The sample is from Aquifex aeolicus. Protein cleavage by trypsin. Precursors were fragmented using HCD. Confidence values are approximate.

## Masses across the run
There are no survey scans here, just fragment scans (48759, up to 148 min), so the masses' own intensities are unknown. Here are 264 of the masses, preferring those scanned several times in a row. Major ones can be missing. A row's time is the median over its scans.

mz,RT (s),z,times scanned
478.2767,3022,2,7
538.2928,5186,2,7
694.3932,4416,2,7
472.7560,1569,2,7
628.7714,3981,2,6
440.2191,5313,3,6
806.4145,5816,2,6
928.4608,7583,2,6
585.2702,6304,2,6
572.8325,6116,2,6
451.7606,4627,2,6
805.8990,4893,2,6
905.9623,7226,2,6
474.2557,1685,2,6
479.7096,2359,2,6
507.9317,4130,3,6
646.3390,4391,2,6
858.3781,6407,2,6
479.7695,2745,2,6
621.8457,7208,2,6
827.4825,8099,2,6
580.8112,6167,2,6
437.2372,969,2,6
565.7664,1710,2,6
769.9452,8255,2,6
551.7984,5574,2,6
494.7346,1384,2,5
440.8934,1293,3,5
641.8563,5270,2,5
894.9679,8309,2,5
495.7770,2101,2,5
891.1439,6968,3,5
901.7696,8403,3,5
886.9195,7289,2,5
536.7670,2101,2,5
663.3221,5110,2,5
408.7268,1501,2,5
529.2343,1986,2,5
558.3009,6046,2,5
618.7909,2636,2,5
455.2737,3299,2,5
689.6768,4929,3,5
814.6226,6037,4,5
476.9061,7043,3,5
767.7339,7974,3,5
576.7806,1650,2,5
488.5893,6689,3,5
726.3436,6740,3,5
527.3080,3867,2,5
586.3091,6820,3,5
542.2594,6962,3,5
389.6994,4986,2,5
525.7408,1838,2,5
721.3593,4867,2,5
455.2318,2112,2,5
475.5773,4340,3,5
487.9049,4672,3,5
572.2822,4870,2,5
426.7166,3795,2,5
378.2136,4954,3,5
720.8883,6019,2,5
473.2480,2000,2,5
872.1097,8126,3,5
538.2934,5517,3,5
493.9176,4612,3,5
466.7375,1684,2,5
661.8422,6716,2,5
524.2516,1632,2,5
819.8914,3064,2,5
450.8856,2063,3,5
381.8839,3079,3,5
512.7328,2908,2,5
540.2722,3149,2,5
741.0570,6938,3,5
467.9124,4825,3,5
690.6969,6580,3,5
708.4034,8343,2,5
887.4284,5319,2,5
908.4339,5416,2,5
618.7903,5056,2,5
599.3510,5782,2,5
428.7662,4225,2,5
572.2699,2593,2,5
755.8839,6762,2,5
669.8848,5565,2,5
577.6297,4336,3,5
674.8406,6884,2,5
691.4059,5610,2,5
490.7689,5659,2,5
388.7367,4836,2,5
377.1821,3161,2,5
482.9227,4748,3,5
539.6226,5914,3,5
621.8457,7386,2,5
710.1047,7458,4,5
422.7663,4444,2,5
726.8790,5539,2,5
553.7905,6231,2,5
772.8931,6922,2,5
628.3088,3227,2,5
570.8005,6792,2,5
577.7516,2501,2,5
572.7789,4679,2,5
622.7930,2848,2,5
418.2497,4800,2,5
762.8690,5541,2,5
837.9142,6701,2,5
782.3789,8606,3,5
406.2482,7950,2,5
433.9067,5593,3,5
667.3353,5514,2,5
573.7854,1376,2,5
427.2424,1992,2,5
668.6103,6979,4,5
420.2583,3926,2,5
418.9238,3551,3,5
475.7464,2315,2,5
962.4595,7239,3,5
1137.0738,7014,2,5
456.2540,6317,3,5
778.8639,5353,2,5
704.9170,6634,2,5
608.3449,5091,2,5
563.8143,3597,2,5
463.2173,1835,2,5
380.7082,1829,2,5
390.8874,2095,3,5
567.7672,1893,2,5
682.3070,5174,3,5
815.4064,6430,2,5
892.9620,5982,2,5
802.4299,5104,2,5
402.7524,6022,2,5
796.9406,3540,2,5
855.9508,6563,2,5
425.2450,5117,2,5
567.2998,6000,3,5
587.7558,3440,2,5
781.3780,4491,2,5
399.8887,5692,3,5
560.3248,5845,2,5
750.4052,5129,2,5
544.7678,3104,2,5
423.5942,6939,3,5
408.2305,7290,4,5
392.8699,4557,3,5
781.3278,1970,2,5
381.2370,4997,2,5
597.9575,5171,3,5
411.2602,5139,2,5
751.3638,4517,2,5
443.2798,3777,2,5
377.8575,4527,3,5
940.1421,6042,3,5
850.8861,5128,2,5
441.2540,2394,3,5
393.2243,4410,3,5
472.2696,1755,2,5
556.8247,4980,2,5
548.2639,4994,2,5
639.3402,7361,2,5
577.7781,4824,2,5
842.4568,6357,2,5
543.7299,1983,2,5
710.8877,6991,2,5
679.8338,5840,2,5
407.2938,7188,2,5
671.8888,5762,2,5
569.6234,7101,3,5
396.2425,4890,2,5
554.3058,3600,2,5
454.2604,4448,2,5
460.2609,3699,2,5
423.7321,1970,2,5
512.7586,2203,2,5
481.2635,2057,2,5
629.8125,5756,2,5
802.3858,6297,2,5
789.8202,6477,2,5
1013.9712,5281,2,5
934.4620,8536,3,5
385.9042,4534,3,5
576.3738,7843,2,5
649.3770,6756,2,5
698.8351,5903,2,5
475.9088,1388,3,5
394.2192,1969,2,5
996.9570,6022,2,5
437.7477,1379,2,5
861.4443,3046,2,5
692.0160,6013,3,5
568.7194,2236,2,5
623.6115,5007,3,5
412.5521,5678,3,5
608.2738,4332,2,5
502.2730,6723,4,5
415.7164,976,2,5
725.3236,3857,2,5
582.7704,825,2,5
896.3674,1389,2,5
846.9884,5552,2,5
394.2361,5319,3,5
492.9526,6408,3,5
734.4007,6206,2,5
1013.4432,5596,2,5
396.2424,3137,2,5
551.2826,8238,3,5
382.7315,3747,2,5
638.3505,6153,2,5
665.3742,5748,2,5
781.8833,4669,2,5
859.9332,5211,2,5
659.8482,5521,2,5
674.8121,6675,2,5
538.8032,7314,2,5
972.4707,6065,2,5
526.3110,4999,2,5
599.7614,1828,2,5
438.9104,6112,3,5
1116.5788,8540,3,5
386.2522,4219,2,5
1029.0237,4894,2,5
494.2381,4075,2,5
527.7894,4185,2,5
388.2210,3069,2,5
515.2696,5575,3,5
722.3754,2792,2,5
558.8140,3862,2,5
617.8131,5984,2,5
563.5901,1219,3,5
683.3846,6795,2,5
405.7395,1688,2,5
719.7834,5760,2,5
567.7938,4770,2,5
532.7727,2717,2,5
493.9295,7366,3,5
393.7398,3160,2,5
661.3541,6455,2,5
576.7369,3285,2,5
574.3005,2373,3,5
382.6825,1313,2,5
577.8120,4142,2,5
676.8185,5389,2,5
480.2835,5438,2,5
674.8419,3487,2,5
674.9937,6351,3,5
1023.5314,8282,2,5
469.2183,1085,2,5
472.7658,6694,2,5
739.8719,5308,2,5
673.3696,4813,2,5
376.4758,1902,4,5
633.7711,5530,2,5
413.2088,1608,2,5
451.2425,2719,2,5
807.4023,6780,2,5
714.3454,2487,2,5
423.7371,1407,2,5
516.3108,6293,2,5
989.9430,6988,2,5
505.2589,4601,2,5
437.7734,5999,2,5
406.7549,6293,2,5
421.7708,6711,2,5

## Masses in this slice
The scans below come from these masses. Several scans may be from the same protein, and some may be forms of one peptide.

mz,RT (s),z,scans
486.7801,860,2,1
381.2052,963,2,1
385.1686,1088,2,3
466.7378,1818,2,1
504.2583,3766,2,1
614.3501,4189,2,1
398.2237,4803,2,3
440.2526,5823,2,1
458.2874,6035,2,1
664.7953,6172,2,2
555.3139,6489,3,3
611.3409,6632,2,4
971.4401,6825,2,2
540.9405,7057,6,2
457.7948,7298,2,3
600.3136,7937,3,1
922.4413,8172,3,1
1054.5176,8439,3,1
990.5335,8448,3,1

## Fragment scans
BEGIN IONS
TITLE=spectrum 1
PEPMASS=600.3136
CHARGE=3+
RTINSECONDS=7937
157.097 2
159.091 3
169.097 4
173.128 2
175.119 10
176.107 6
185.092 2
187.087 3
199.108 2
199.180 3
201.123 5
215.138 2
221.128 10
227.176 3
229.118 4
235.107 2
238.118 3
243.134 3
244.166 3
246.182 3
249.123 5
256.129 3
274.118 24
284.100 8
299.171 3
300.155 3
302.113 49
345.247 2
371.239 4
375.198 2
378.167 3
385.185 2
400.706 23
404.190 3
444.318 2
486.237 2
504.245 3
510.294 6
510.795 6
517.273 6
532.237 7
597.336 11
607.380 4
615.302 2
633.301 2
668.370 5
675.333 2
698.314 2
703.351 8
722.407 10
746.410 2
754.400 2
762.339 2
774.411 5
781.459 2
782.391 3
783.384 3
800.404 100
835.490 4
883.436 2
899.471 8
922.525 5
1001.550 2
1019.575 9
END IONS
Proposed sequence: FTPASFEPSIDYVVVK
Probability correct: 99%
Fragment annotation: 173.13 [y3(2+)]; 221.13 [a2]; 246.18 [y2]; 249.12 [b2]; 345.25 [y3]; 444.32 [y4]; 486.24 [b5-18]; 504.25 [b5]; 510.29 [y9(2+)]; 510.80 [y9(2+)+i]; 607.38 [y5]; 633.30 [b6-18]; 722.41 [y6]; 762.34 [b7-18]; 835.49 [y7]; 922.53 [y8]; 1019.58 [y9]

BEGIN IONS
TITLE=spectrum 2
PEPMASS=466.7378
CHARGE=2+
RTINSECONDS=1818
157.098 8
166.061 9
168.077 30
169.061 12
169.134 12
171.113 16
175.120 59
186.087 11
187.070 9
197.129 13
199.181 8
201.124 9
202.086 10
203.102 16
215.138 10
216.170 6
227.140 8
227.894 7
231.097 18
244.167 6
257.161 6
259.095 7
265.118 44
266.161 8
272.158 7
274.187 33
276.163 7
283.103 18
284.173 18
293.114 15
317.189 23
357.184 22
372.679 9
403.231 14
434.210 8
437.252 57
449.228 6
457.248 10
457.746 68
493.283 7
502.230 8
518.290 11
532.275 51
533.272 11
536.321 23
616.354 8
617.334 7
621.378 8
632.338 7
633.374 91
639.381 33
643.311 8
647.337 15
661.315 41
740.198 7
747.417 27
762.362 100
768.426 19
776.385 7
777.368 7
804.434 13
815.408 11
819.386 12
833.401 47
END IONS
Proposed sequence: GITEEEVR
Probability correct: 99%
Fragment annotation: 171.11 [b2]; 175.12 [y1]; 244.17 [a3]; 257.16 [y2-17]; 272.16 [b3]; 274.19 [y2]; 372.68 [y6-18(2+)]; 403.23 [y3]; 532.28 [y4]; 643.31 [y5-18]; 661.32 [y5]; 762.36 [y6]
Further peaks fit a co-eluting peptide: QGNPVYVR (2+, m/z 466.75): 186.09 [b2]; 437.25 [y3]; 536.32 [y4]; 633.37 [y5]; 747.42 [y6]; 804.43 [y7]

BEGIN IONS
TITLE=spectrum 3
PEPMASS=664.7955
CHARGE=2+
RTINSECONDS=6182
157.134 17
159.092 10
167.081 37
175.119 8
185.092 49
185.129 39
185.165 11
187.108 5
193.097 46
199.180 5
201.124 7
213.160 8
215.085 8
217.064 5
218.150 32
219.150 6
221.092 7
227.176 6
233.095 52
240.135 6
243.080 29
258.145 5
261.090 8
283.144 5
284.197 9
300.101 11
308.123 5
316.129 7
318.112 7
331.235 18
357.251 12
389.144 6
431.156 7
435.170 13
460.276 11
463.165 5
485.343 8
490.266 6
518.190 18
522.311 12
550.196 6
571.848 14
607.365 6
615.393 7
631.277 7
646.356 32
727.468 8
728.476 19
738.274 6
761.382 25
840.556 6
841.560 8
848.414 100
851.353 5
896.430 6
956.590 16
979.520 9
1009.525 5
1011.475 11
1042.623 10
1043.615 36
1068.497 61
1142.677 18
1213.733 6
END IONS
Proposed sequence: EMGYSDWEIAK
Probability correct: 99%
Fragment annotation: 157.13 [internal IA-28]; 159.09 [Imm-W]; 185.13 [internal IA]; 193.10 [internal GY-28]; 201.12 [y2-17]; 218.15 [y2]; 221.09 [internal GY]; 233.10 [a2]; 243.08 [b2-18]; 261.09 [b2]; 300.10 [b3-18]; 308.12 [internal GYS]; 316.13 [internal WE]; 318.11 [b3]; 331.24 [y3]; 389.14 [internal SDW]; 431.16 [internal DWE]; 460.28 [y4]; 463.17 [b4-18]; 518.19 [internal SDWE]; 550.20 [b5-18]; 646.36 [y5]; 761.38 [y6]; 848.41 [y7]; 1011.48 [y8]; 1068.50 [y9]

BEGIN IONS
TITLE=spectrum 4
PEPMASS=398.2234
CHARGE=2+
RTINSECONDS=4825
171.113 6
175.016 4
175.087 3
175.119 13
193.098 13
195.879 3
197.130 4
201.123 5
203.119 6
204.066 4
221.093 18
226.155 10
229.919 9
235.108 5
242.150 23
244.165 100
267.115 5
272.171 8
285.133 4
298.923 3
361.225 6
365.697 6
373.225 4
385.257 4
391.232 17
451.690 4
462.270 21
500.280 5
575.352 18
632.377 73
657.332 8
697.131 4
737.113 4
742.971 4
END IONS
Proposed sequence: YGLAFPK
Probability correct: 99%
Fragment annotation: 171.11 [internal GL]; 193.10 [a2]; 221.09 [b2]; 226.16 [y2-18]; 242.15 [internal GLA]; 244.17 [y2]; 373.23 [y3-18]; 391.23 [y3]; 462.27 [y4]; 575.35 [y5]; 632.38 [y6]

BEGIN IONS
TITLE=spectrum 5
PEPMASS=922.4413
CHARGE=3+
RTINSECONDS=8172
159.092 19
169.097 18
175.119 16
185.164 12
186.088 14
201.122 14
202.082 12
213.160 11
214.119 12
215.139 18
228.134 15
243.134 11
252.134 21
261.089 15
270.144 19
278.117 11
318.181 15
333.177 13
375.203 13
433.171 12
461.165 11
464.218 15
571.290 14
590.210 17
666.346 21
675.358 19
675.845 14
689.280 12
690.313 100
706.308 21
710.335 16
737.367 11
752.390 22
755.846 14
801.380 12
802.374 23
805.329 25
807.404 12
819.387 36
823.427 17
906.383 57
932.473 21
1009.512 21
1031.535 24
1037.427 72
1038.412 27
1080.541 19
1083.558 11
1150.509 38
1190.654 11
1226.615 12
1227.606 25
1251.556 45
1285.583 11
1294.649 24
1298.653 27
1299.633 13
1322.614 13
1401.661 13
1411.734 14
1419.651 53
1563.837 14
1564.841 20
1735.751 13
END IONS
Proposed sequence: QEGYEVILVNSNPATIMTDPEMADK
Probability correct: 99%
Fragment annotation: 169.10 [internal PA]; 185.16 [internal VI-28]; 202.08 [internal NS]; 213.16 [internal VI]; 214.12 [internal VN]; 215.14 [internal TI]; 252.13 [internal PAT-18]; 261.09 [internal EM]; 270.14 [internal PAT]; 333.18 [y3]; 461.17 [b4-17]; 464.22 [y4]; 590.21 [b5-17]; 689.28 [b6-17]; 690.31 [y6]; 706.31 [b6]; 710.34 [y13(2+)]; 801.38 [b7-18]; 802.37 [b7-17]; 805.33 [y7]; 819.39 [b7]; 906.38 [y8]; 932.47 [b8]; 1031.54 [b9]; 1037.43 [y9]; 1150.51 [y10]; 1251.56 [y11]; 1322.61 [y12]; 1419.65 [y13]

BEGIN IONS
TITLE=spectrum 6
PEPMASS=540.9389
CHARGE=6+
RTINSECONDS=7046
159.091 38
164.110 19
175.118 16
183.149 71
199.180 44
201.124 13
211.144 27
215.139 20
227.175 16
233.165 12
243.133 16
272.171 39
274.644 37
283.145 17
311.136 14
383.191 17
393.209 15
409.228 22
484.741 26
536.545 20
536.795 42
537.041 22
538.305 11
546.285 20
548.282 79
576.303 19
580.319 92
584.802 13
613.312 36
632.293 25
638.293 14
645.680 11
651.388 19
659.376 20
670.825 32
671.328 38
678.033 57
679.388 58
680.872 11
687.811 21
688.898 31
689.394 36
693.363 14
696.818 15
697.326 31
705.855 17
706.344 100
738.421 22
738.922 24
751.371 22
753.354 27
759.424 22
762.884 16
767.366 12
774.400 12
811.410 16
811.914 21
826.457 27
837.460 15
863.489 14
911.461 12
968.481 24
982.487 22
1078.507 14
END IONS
Proposed sequence: no reliable match

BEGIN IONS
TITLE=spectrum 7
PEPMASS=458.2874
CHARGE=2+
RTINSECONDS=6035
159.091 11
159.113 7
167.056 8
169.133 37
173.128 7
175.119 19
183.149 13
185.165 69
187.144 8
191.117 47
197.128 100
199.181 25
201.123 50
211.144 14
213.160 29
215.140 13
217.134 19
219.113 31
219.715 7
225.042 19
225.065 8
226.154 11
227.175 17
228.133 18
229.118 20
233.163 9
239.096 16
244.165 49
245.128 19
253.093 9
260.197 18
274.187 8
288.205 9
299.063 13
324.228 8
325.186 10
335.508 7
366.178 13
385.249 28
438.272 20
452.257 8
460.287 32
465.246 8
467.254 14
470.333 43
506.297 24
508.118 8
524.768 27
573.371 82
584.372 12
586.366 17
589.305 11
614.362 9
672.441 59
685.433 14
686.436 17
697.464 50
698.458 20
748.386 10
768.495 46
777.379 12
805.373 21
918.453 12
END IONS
Proposed sequence: FALNPIIK
Probability correct: 99%
Fragment annotation: 191.12 [a2]; 219.11 [b2]; 260.20 [y2]; 470.33 [y4]; 584.37 [y5]; 697.46 [y6]; 768.50 [y7]

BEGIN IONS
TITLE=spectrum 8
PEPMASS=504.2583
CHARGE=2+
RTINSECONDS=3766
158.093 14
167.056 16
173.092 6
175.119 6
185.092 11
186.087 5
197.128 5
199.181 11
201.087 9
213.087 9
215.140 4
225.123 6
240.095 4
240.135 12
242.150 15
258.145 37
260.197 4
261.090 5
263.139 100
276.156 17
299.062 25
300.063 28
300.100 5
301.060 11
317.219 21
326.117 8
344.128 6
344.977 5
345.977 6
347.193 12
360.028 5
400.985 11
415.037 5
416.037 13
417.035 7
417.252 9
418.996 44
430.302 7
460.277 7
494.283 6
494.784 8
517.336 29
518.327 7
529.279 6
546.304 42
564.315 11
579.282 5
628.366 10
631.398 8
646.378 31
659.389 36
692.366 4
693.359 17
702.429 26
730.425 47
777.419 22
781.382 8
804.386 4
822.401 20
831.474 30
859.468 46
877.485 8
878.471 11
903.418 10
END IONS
Proposed sequence: ETMESIGLK
Probability correct: 99%
Fragment annotation: 213.09 [b2-18]; 260.20 [y2]; 317.22 [y3]; 344.13 [b3-18]; 430.30 [y4]; 517.34 [y5]; 628.37 [y6-18]; 646.38 [y6]; 777.42 [y7]; 878.47 [y8]
Further peaks fit a co-eluting peptide: RLFELAEK (2+, m/z 503.29): 276.16 [y2]; 347.19 [y3]; 460.28 [y4]; 546.30 [b4]; 659.39 [b5]; 730.43 [b6]; 859.47 [b7]

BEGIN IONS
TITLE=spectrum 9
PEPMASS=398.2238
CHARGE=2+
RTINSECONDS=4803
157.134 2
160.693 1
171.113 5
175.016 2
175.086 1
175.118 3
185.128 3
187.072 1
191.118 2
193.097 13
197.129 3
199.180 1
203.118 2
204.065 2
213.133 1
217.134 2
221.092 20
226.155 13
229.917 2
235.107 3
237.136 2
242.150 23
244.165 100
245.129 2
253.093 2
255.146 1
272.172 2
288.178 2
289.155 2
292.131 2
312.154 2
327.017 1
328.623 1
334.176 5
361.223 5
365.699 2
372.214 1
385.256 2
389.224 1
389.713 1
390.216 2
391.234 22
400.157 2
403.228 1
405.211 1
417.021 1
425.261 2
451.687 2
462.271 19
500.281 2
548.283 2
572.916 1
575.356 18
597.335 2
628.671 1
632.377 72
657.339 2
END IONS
Same precursor as scan 4 and at about the same time. The peaks in common include scan 4's b2, y2, y3, y4, y5 and y6.
Proposed sequence: YGLAFPK
Probability correct: 99%
Fragment annotation: 157.13 [internal LA-28]; 171.11 [internal GL]; 185.13 [internal LA]; 193.10 [a2]; 217.13 [internal FP-28]; 221.09 [b2]; 226.16 [y2-18]; 242.15 [internal GLA]; 244.17 [y2]; 245.13 [internal FP]; 288.18 [y5(2+)]; 334.18 [b3]; 389.71 [p-17(2+)]; 391.23 [y3]; 405.21 [b4]; 462.27 [y4]; 575.36 [y5]; 632.38 [y6]

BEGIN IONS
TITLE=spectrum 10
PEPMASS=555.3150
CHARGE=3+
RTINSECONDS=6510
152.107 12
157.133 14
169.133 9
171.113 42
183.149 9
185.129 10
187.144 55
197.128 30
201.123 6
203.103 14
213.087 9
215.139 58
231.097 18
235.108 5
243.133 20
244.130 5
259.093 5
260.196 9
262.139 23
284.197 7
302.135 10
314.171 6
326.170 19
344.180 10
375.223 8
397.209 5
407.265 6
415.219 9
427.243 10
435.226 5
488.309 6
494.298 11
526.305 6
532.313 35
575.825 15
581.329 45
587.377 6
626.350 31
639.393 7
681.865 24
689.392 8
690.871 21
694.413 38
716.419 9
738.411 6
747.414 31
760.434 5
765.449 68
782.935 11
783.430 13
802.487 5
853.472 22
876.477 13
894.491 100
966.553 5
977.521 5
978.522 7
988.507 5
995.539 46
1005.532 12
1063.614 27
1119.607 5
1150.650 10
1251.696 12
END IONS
Proposed sequence: VALETSPIHEVLLDK
Probability correct: 99%
Fragment annotation: 171.11 [b2]; 244.13 [y2-18]; 262.14 [y2]; 284.20 [b3]; 314.17 [internal ALE]; 326.17 [internal LET-18]; 344.18 [internal LET]; 375.22 [y3]; 415.22 [internal ALET]; 427.24 [y7(2+)]; 488.31 [y4]; 532.31 [y9(2+)]; 575.83 [y10(2+)]; 587.38 [y5]; 626.35 [y11(2+)]; 681.87 [y12-18(2+)]; 690.87 [y12(2+)]; 716.42 [y6]; 738.41 [y13-18(2+)]; 747.41 [y13(2+)]; 782.94 [y14(2+)]; 783.43 [y14(2+)+i]; 853.47 [y7]; 1063.61 [y9]; 1150.65 [y10]; 1251.70 [y11]

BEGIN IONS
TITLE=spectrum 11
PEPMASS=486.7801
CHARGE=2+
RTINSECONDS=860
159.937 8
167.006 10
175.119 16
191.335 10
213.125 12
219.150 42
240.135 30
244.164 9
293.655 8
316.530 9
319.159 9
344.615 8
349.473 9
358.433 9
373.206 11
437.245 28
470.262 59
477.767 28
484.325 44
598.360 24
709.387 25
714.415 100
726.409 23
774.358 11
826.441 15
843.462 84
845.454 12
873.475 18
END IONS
Proposed sequence: VFQKPPEK
Probability correct: 99%
Fragment annotation: 219.15 [a2]; 373.21 [y3]; 437.25 [y7(2+)]; 470.26 [y4]; 477.77 [p-18(2+)]; 598.36 [y5]; 709.39 [y6-17]; 726.41 [y6]; 826.44 [b7]; 873.48 [y7]

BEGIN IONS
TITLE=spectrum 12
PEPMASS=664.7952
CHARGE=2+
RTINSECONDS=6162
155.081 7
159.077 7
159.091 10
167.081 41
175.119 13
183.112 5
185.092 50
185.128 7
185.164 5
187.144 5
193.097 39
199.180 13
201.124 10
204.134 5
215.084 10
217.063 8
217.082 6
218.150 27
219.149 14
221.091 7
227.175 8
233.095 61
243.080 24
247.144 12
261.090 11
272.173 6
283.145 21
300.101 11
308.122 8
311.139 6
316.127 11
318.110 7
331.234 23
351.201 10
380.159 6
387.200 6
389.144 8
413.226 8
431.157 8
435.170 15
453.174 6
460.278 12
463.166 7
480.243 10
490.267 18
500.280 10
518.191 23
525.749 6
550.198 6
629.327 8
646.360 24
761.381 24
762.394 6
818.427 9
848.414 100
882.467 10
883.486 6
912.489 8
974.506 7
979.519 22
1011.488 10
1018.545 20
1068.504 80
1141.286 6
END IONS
Same precursor as scan 3 and at about the same time. Recurring here: that scan's y2, y3, y4, y5, y6, y7, y8 and y9.
Proposed sequence: EMGYSDWEIAK
Probability correct: 99%
Fragment annotation: 159.09 [Imm-W]; 185.13 [internal IA]; 193.10 [internal GY-28]; 201.12 [y2-17]; 218.15 [y2]; 221.09 [internal GY]; 233.10 [a2]; 243.08 [b2-18]; 261.09 [b2]; 300.10 [b3-18]; 308.12 [internal GYS]; 316.13 [internal WE]; 318.11 [b3]; 331.23 [y3]; 389.14 [internal SDW]; 431.16 [internal DWE]; 460.28 [y4]; 463.17 [b4-18]; 518.19 [internal SDWE]; 525.75 [y9-18(2+)]; 550.20 [b5-18]; 629.33 [y5-17]; 646.36 [y5]; 761.38 [y6]; 848.41 [y7]; 1011.49 [y8]; 1068.50 [y9]

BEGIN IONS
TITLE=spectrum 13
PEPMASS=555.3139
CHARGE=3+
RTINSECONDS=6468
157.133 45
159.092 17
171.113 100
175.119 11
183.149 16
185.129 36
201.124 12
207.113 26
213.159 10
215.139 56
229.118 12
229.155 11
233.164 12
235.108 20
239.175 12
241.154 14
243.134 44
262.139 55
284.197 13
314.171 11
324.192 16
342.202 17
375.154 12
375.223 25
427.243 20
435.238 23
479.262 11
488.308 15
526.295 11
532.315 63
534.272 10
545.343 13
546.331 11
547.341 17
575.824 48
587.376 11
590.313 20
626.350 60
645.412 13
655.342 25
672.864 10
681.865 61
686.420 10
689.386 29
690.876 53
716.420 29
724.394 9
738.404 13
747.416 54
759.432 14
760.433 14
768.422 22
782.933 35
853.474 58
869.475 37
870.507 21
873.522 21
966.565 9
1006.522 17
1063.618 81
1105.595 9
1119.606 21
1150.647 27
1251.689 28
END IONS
Same precursor as scan 10. The peaks in common include that scan's y9(2+), y10, y10(2+), y11, y11(2+), y12(2+), y13(2+) and y14(2+).
Proposed sequence: VALETSPIHEVLLDK
Probability correct: 99%
Fragment annotation: 157.13 [internal AL-28]; 171.11 [b2]; 185.13 [internal AL]; 201.12 [internal EV-28]; 213.16 [internal VL]; 215.14 [internal LE-28]; 229.12 [internal EV]; 243.13 [internal LE]; 262.14 [y2]; 284.20 [b3]; 314.17 [internal ALE]; 324.19 [internal EVL-18]; 342.20 [internal EVL]; 375.22 [y3]; 427.24 [y7(2+)]; 435.24 [internal SPIH]; 479.26 [internal IHEV]; 488.31 [y4]; 532.32 [y9(2+)]; 575.82 [y10(2+)]; 587.38 [y5]; 626.35 [y11(2+)]; 681.87 [y12-18(2+)]; 690.88 [y12(2+)]; 716.42 [y6]; 738.40 [y13-18(2+)]; 747.42 [y13(2+)]; 782.93 [y14(2+)]; 853.47 [y7]; 966.57 [y8]; 1063.62 [y9]; 1150.65 [y10]; 1251.69 [y11]

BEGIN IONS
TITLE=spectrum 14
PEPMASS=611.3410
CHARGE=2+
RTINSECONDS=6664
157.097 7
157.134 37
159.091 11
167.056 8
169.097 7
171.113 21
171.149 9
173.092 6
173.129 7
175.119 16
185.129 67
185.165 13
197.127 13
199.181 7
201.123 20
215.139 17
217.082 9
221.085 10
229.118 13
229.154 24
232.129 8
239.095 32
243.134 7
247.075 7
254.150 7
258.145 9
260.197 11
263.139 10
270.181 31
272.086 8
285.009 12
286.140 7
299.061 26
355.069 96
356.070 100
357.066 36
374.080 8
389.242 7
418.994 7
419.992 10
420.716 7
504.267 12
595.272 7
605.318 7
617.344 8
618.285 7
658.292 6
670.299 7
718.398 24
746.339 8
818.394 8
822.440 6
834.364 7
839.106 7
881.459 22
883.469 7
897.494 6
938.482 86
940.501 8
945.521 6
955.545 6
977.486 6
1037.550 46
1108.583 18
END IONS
Proposed sequence: LAVGYTLDELK
Probability correct: 99%
Fragment annotation: 157.13 [a2]; 185.13 [b2]; 260.20 [y2]; 389.24 [y3]; 504.27 [y4]; 617.34 [y5]; 718.40 [y6]; 881.46 [y7]; 938.48 [y8]; 1037.55 [y9]; 1108.58 [y10]

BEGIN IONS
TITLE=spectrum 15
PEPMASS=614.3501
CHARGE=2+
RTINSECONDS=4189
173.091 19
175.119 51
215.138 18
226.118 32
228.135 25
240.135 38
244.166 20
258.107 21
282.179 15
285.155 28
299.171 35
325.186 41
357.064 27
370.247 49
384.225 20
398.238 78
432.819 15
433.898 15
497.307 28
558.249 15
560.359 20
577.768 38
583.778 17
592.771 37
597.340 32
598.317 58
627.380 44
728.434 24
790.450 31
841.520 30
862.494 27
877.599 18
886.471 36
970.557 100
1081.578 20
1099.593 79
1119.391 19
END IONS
Proposed sequence: KEELTPEILR
Probability correct: 99%
Fragment annotation: 175.12 [y1]; 240.14 [b2-18]; 627.38 [y5]; 728.43 [y6]; 841.52 [y7]; 970.56 [y8]; 1081.58 [y9-18]; 1099.59 [y9]

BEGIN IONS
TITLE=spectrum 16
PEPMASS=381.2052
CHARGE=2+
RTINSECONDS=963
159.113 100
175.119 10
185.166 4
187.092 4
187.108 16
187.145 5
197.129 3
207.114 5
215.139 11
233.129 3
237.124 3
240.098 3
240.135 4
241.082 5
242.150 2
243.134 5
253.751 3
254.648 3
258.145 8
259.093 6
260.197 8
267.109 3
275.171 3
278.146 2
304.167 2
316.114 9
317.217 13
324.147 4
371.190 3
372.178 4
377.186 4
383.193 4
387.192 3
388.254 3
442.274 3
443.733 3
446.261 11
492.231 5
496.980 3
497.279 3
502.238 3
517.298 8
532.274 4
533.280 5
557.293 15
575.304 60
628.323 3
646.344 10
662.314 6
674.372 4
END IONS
Proposed sequence: SVEEGLK
Probability correct: 99%
Fragment annotation: 159.11 [a2]; 187.11 [b2]; 241.08 [internal EE-18]; 259.09 [internal EE]; 260.20 [y2]; 316.11 [internal EEG]; 317.22 [y3]; 446.26 [y4]; 557.29 [y5-18]; 575.30 [y5]; 674.37 [y6]

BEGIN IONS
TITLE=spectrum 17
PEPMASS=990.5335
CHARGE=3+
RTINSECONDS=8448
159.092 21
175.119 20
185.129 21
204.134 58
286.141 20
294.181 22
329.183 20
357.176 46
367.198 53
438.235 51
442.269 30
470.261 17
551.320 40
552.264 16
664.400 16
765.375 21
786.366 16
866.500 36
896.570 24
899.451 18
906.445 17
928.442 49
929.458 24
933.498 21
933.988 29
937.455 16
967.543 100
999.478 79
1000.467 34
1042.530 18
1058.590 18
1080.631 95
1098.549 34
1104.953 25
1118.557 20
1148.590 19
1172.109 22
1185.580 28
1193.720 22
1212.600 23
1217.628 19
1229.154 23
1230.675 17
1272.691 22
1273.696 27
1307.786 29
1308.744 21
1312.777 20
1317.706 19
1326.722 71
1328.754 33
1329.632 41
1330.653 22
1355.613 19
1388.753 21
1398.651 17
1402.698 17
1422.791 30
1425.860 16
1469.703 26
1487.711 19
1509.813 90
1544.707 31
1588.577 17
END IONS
Proposed sequence: IGFPVILRPAFTLGGTGSSVAYNVEEFK
Probability correct: 99%
Fragment annotation: 294.18 [y2]; 329.18 [internal TLGG]; 552.26 [y4]; 765.38 [y6]; 896.57 [b8]; 928.44 [y7]; 999.48 [y8]; 1098.55 [y9]; 1172.11 [y22(2+)]; 1185.58 [y10]; 1193.72 [b11-18]; 1312.78 [b12]; 1317.71 [y25-18(2+)]; 1329.63 [y12]; 1425.86 [b13]; 1469.70 [y14-18]; 1487.71 [y14]; 1544.71 [y15]

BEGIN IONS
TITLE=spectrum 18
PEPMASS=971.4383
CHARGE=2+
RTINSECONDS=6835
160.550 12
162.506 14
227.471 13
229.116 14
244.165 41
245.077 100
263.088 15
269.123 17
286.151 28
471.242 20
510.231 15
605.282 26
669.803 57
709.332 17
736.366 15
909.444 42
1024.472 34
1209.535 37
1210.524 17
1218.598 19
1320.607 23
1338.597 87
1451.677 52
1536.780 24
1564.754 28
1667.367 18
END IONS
Proposed sequence: ERPYYTVDGQEILDED
Probability correct: 99%
Fragment annotation: 229.12 [internal LD]; 245.08 [y2-18]; 263.09 [y2]; 269.12 [b2-17]; 286.15 [b2]; 471.24 [internal EILD]; 605.28 [b10(2+)]; 669.80 [b11(2+)]; 709.33 [b5]; 909.44 [b7]; 1024.47 [b8]; 1338.60 [b11]; 1451.68 [b12]; 1564.75 [b13]

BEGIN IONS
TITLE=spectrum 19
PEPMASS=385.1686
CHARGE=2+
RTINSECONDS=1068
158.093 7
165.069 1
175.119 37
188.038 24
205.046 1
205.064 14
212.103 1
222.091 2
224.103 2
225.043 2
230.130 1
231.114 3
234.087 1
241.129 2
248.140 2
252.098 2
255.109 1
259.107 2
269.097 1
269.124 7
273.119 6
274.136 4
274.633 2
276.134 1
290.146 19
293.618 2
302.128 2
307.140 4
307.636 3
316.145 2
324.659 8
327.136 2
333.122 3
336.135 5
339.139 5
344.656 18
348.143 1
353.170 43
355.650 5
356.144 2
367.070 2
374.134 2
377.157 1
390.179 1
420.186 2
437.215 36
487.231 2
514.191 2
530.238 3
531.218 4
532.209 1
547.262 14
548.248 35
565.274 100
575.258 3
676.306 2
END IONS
Proposed sequence: no peptide assigned

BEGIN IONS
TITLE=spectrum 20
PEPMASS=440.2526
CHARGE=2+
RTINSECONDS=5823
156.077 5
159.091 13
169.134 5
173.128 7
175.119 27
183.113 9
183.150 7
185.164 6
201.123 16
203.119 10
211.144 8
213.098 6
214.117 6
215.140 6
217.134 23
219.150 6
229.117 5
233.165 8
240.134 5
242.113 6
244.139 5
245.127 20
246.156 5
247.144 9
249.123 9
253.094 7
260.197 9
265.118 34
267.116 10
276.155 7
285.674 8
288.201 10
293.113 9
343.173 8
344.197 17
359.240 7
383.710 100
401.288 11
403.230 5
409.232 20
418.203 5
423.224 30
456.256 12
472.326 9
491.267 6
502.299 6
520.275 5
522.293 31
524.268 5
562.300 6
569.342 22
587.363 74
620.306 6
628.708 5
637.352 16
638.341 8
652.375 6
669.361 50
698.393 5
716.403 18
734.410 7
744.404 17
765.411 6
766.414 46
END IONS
Proposed sequence: IPFVFEK
Probability correct: 99%
Fragment annotation: 183.15 [a2]; 211.14 [b2]; 276.16 [y2]; 344.20 [internal PFV]; 383.71 [y6(2+)]; 423.22 [y3]; 491.27 [internal PFVF]; 522.29 [y4]; 620.31 [internal PFVFE]; 669.36 [y5]; 766.41 [y6]

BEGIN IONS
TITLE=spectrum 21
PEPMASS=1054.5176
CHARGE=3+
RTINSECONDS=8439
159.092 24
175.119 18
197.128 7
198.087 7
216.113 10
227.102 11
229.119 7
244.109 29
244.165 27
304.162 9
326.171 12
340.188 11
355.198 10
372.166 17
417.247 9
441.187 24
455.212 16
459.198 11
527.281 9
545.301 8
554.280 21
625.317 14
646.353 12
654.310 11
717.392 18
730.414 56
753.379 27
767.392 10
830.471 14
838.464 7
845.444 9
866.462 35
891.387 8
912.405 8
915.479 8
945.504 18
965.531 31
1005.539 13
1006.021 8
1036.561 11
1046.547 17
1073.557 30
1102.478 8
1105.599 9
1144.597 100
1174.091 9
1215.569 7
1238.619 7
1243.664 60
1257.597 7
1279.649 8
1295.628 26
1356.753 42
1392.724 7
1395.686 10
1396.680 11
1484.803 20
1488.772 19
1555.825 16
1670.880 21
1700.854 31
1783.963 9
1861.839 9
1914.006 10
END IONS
Proposed sequence: none found
A peptide near this m/z would explain some peaks: VPELDAQLVAQDIATQIER (2+, m/z 1055.06): 175.12 [y1]; 197.13 [b2]; 304.16 [y2]; 326.17 [b3]; 417.25 [y3]; 545.30 [y4]; 554.28 [b5]; 625.32 [b6]; 646.35 [y5]; 717.39 [y6]; 753.38 [b7]; 830.47 [y7]; 866.46 [b8]; 945.50 [y8]; 965.53 [b9]; 1036.56 [b10]; 1073.56 [y9]; 1144.60 [y10]; 1243.66 [y11]; 1279.65 [b12]; 1356.75 [y12]; 1484.80 [y13]; 1670.88 [y15]; 1783.96 [y16]

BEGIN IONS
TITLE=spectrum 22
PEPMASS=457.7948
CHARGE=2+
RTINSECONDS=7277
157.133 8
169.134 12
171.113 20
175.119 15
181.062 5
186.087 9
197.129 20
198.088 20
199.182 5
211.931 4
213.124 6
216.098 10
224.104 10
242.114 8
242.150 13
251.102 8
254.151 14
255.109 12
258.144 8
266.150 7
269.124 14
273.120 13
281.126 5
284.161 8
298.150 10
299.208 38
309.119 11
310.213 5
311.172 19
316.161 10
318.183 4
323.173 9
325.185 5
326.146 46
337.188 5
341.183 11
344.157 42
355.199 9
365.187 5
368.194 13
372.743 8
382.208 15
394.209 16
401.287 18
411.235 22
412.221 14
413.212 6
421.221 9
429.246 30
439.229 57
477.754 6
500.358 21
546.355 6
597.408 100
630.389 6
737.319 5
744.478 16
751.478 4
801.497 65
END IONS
Proposed sequence: IGFPVILR
Probability correct: 99%
Fragment annotation: 171.11 [b2]; 175.12 [y1]; 299.21 [y5(2+)]; 310.21 [internal PVI]; 318.18 [b3]; 372.74 [y6(2+)]; 401.29 [y3]; 500.36 [y4]; 597.41 [y5]; 744.48 [y6]; 801.50 [y7]

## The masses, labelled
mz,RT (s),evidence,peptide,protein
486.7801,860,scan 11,VFQKPPEK,aq_780
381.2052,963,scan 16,SVEEGLK,carB1
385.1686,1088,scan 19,unknown,-
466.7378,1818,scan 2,GITEEEVR,carB1
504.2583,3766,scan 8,ETMESIGLK,carB1
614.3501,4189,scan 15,KEELTPEILR,carB1
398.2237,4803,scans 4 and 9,YGLAFPK,carB1
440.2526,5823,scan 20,IPFVFEK,aq_780
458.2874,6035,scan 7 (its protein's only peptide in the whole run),FALNPIIK,modA (rests on one peptide)
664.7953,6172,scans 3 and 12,EMGYSDWEIAK,carB1
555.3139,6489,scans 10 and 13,VALETSPIHEVLLDK,carB1
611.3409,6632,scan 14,LAVGYTLDELK,carB1
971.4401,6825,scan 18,ERPYYTVDGQEILDED,carB1
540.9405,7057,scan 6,unknown,-
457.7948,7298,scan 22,IGFPVILR,carB1
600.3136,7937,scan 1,FTPASFEPSIDYVVVK,carB1
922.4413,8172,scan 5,QEGYEVILVNSNPATIMTDPEMADK,carB1
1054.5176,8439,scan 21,unknown,-
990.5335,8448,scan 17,IGFPVILRPAFTLGGTGSSVAYNVEEFK,carB1

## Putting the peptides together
- Scans 1, 2, 3, 4, 5, 8, 9, 10, 12, 13, 14, 15, 16, 17, 18 and 22: 13 peptides of Carbamoyl phosphate synthase large chain, N-terminal section (carB1, O67869). These scans cover residues 39-63, 134-142, 151-157, 162-189, 194-208, 326-336, 342-357, 406-412, 475-484, 488-498, 501-508 and 542-557 of its 557 residues.
- Scans 11 and 20: 2 peptides of Uncharacterized protein aq_780 (aq_780, O66975). These scans cover residues 30-37 and 51-57 of its 170 residues.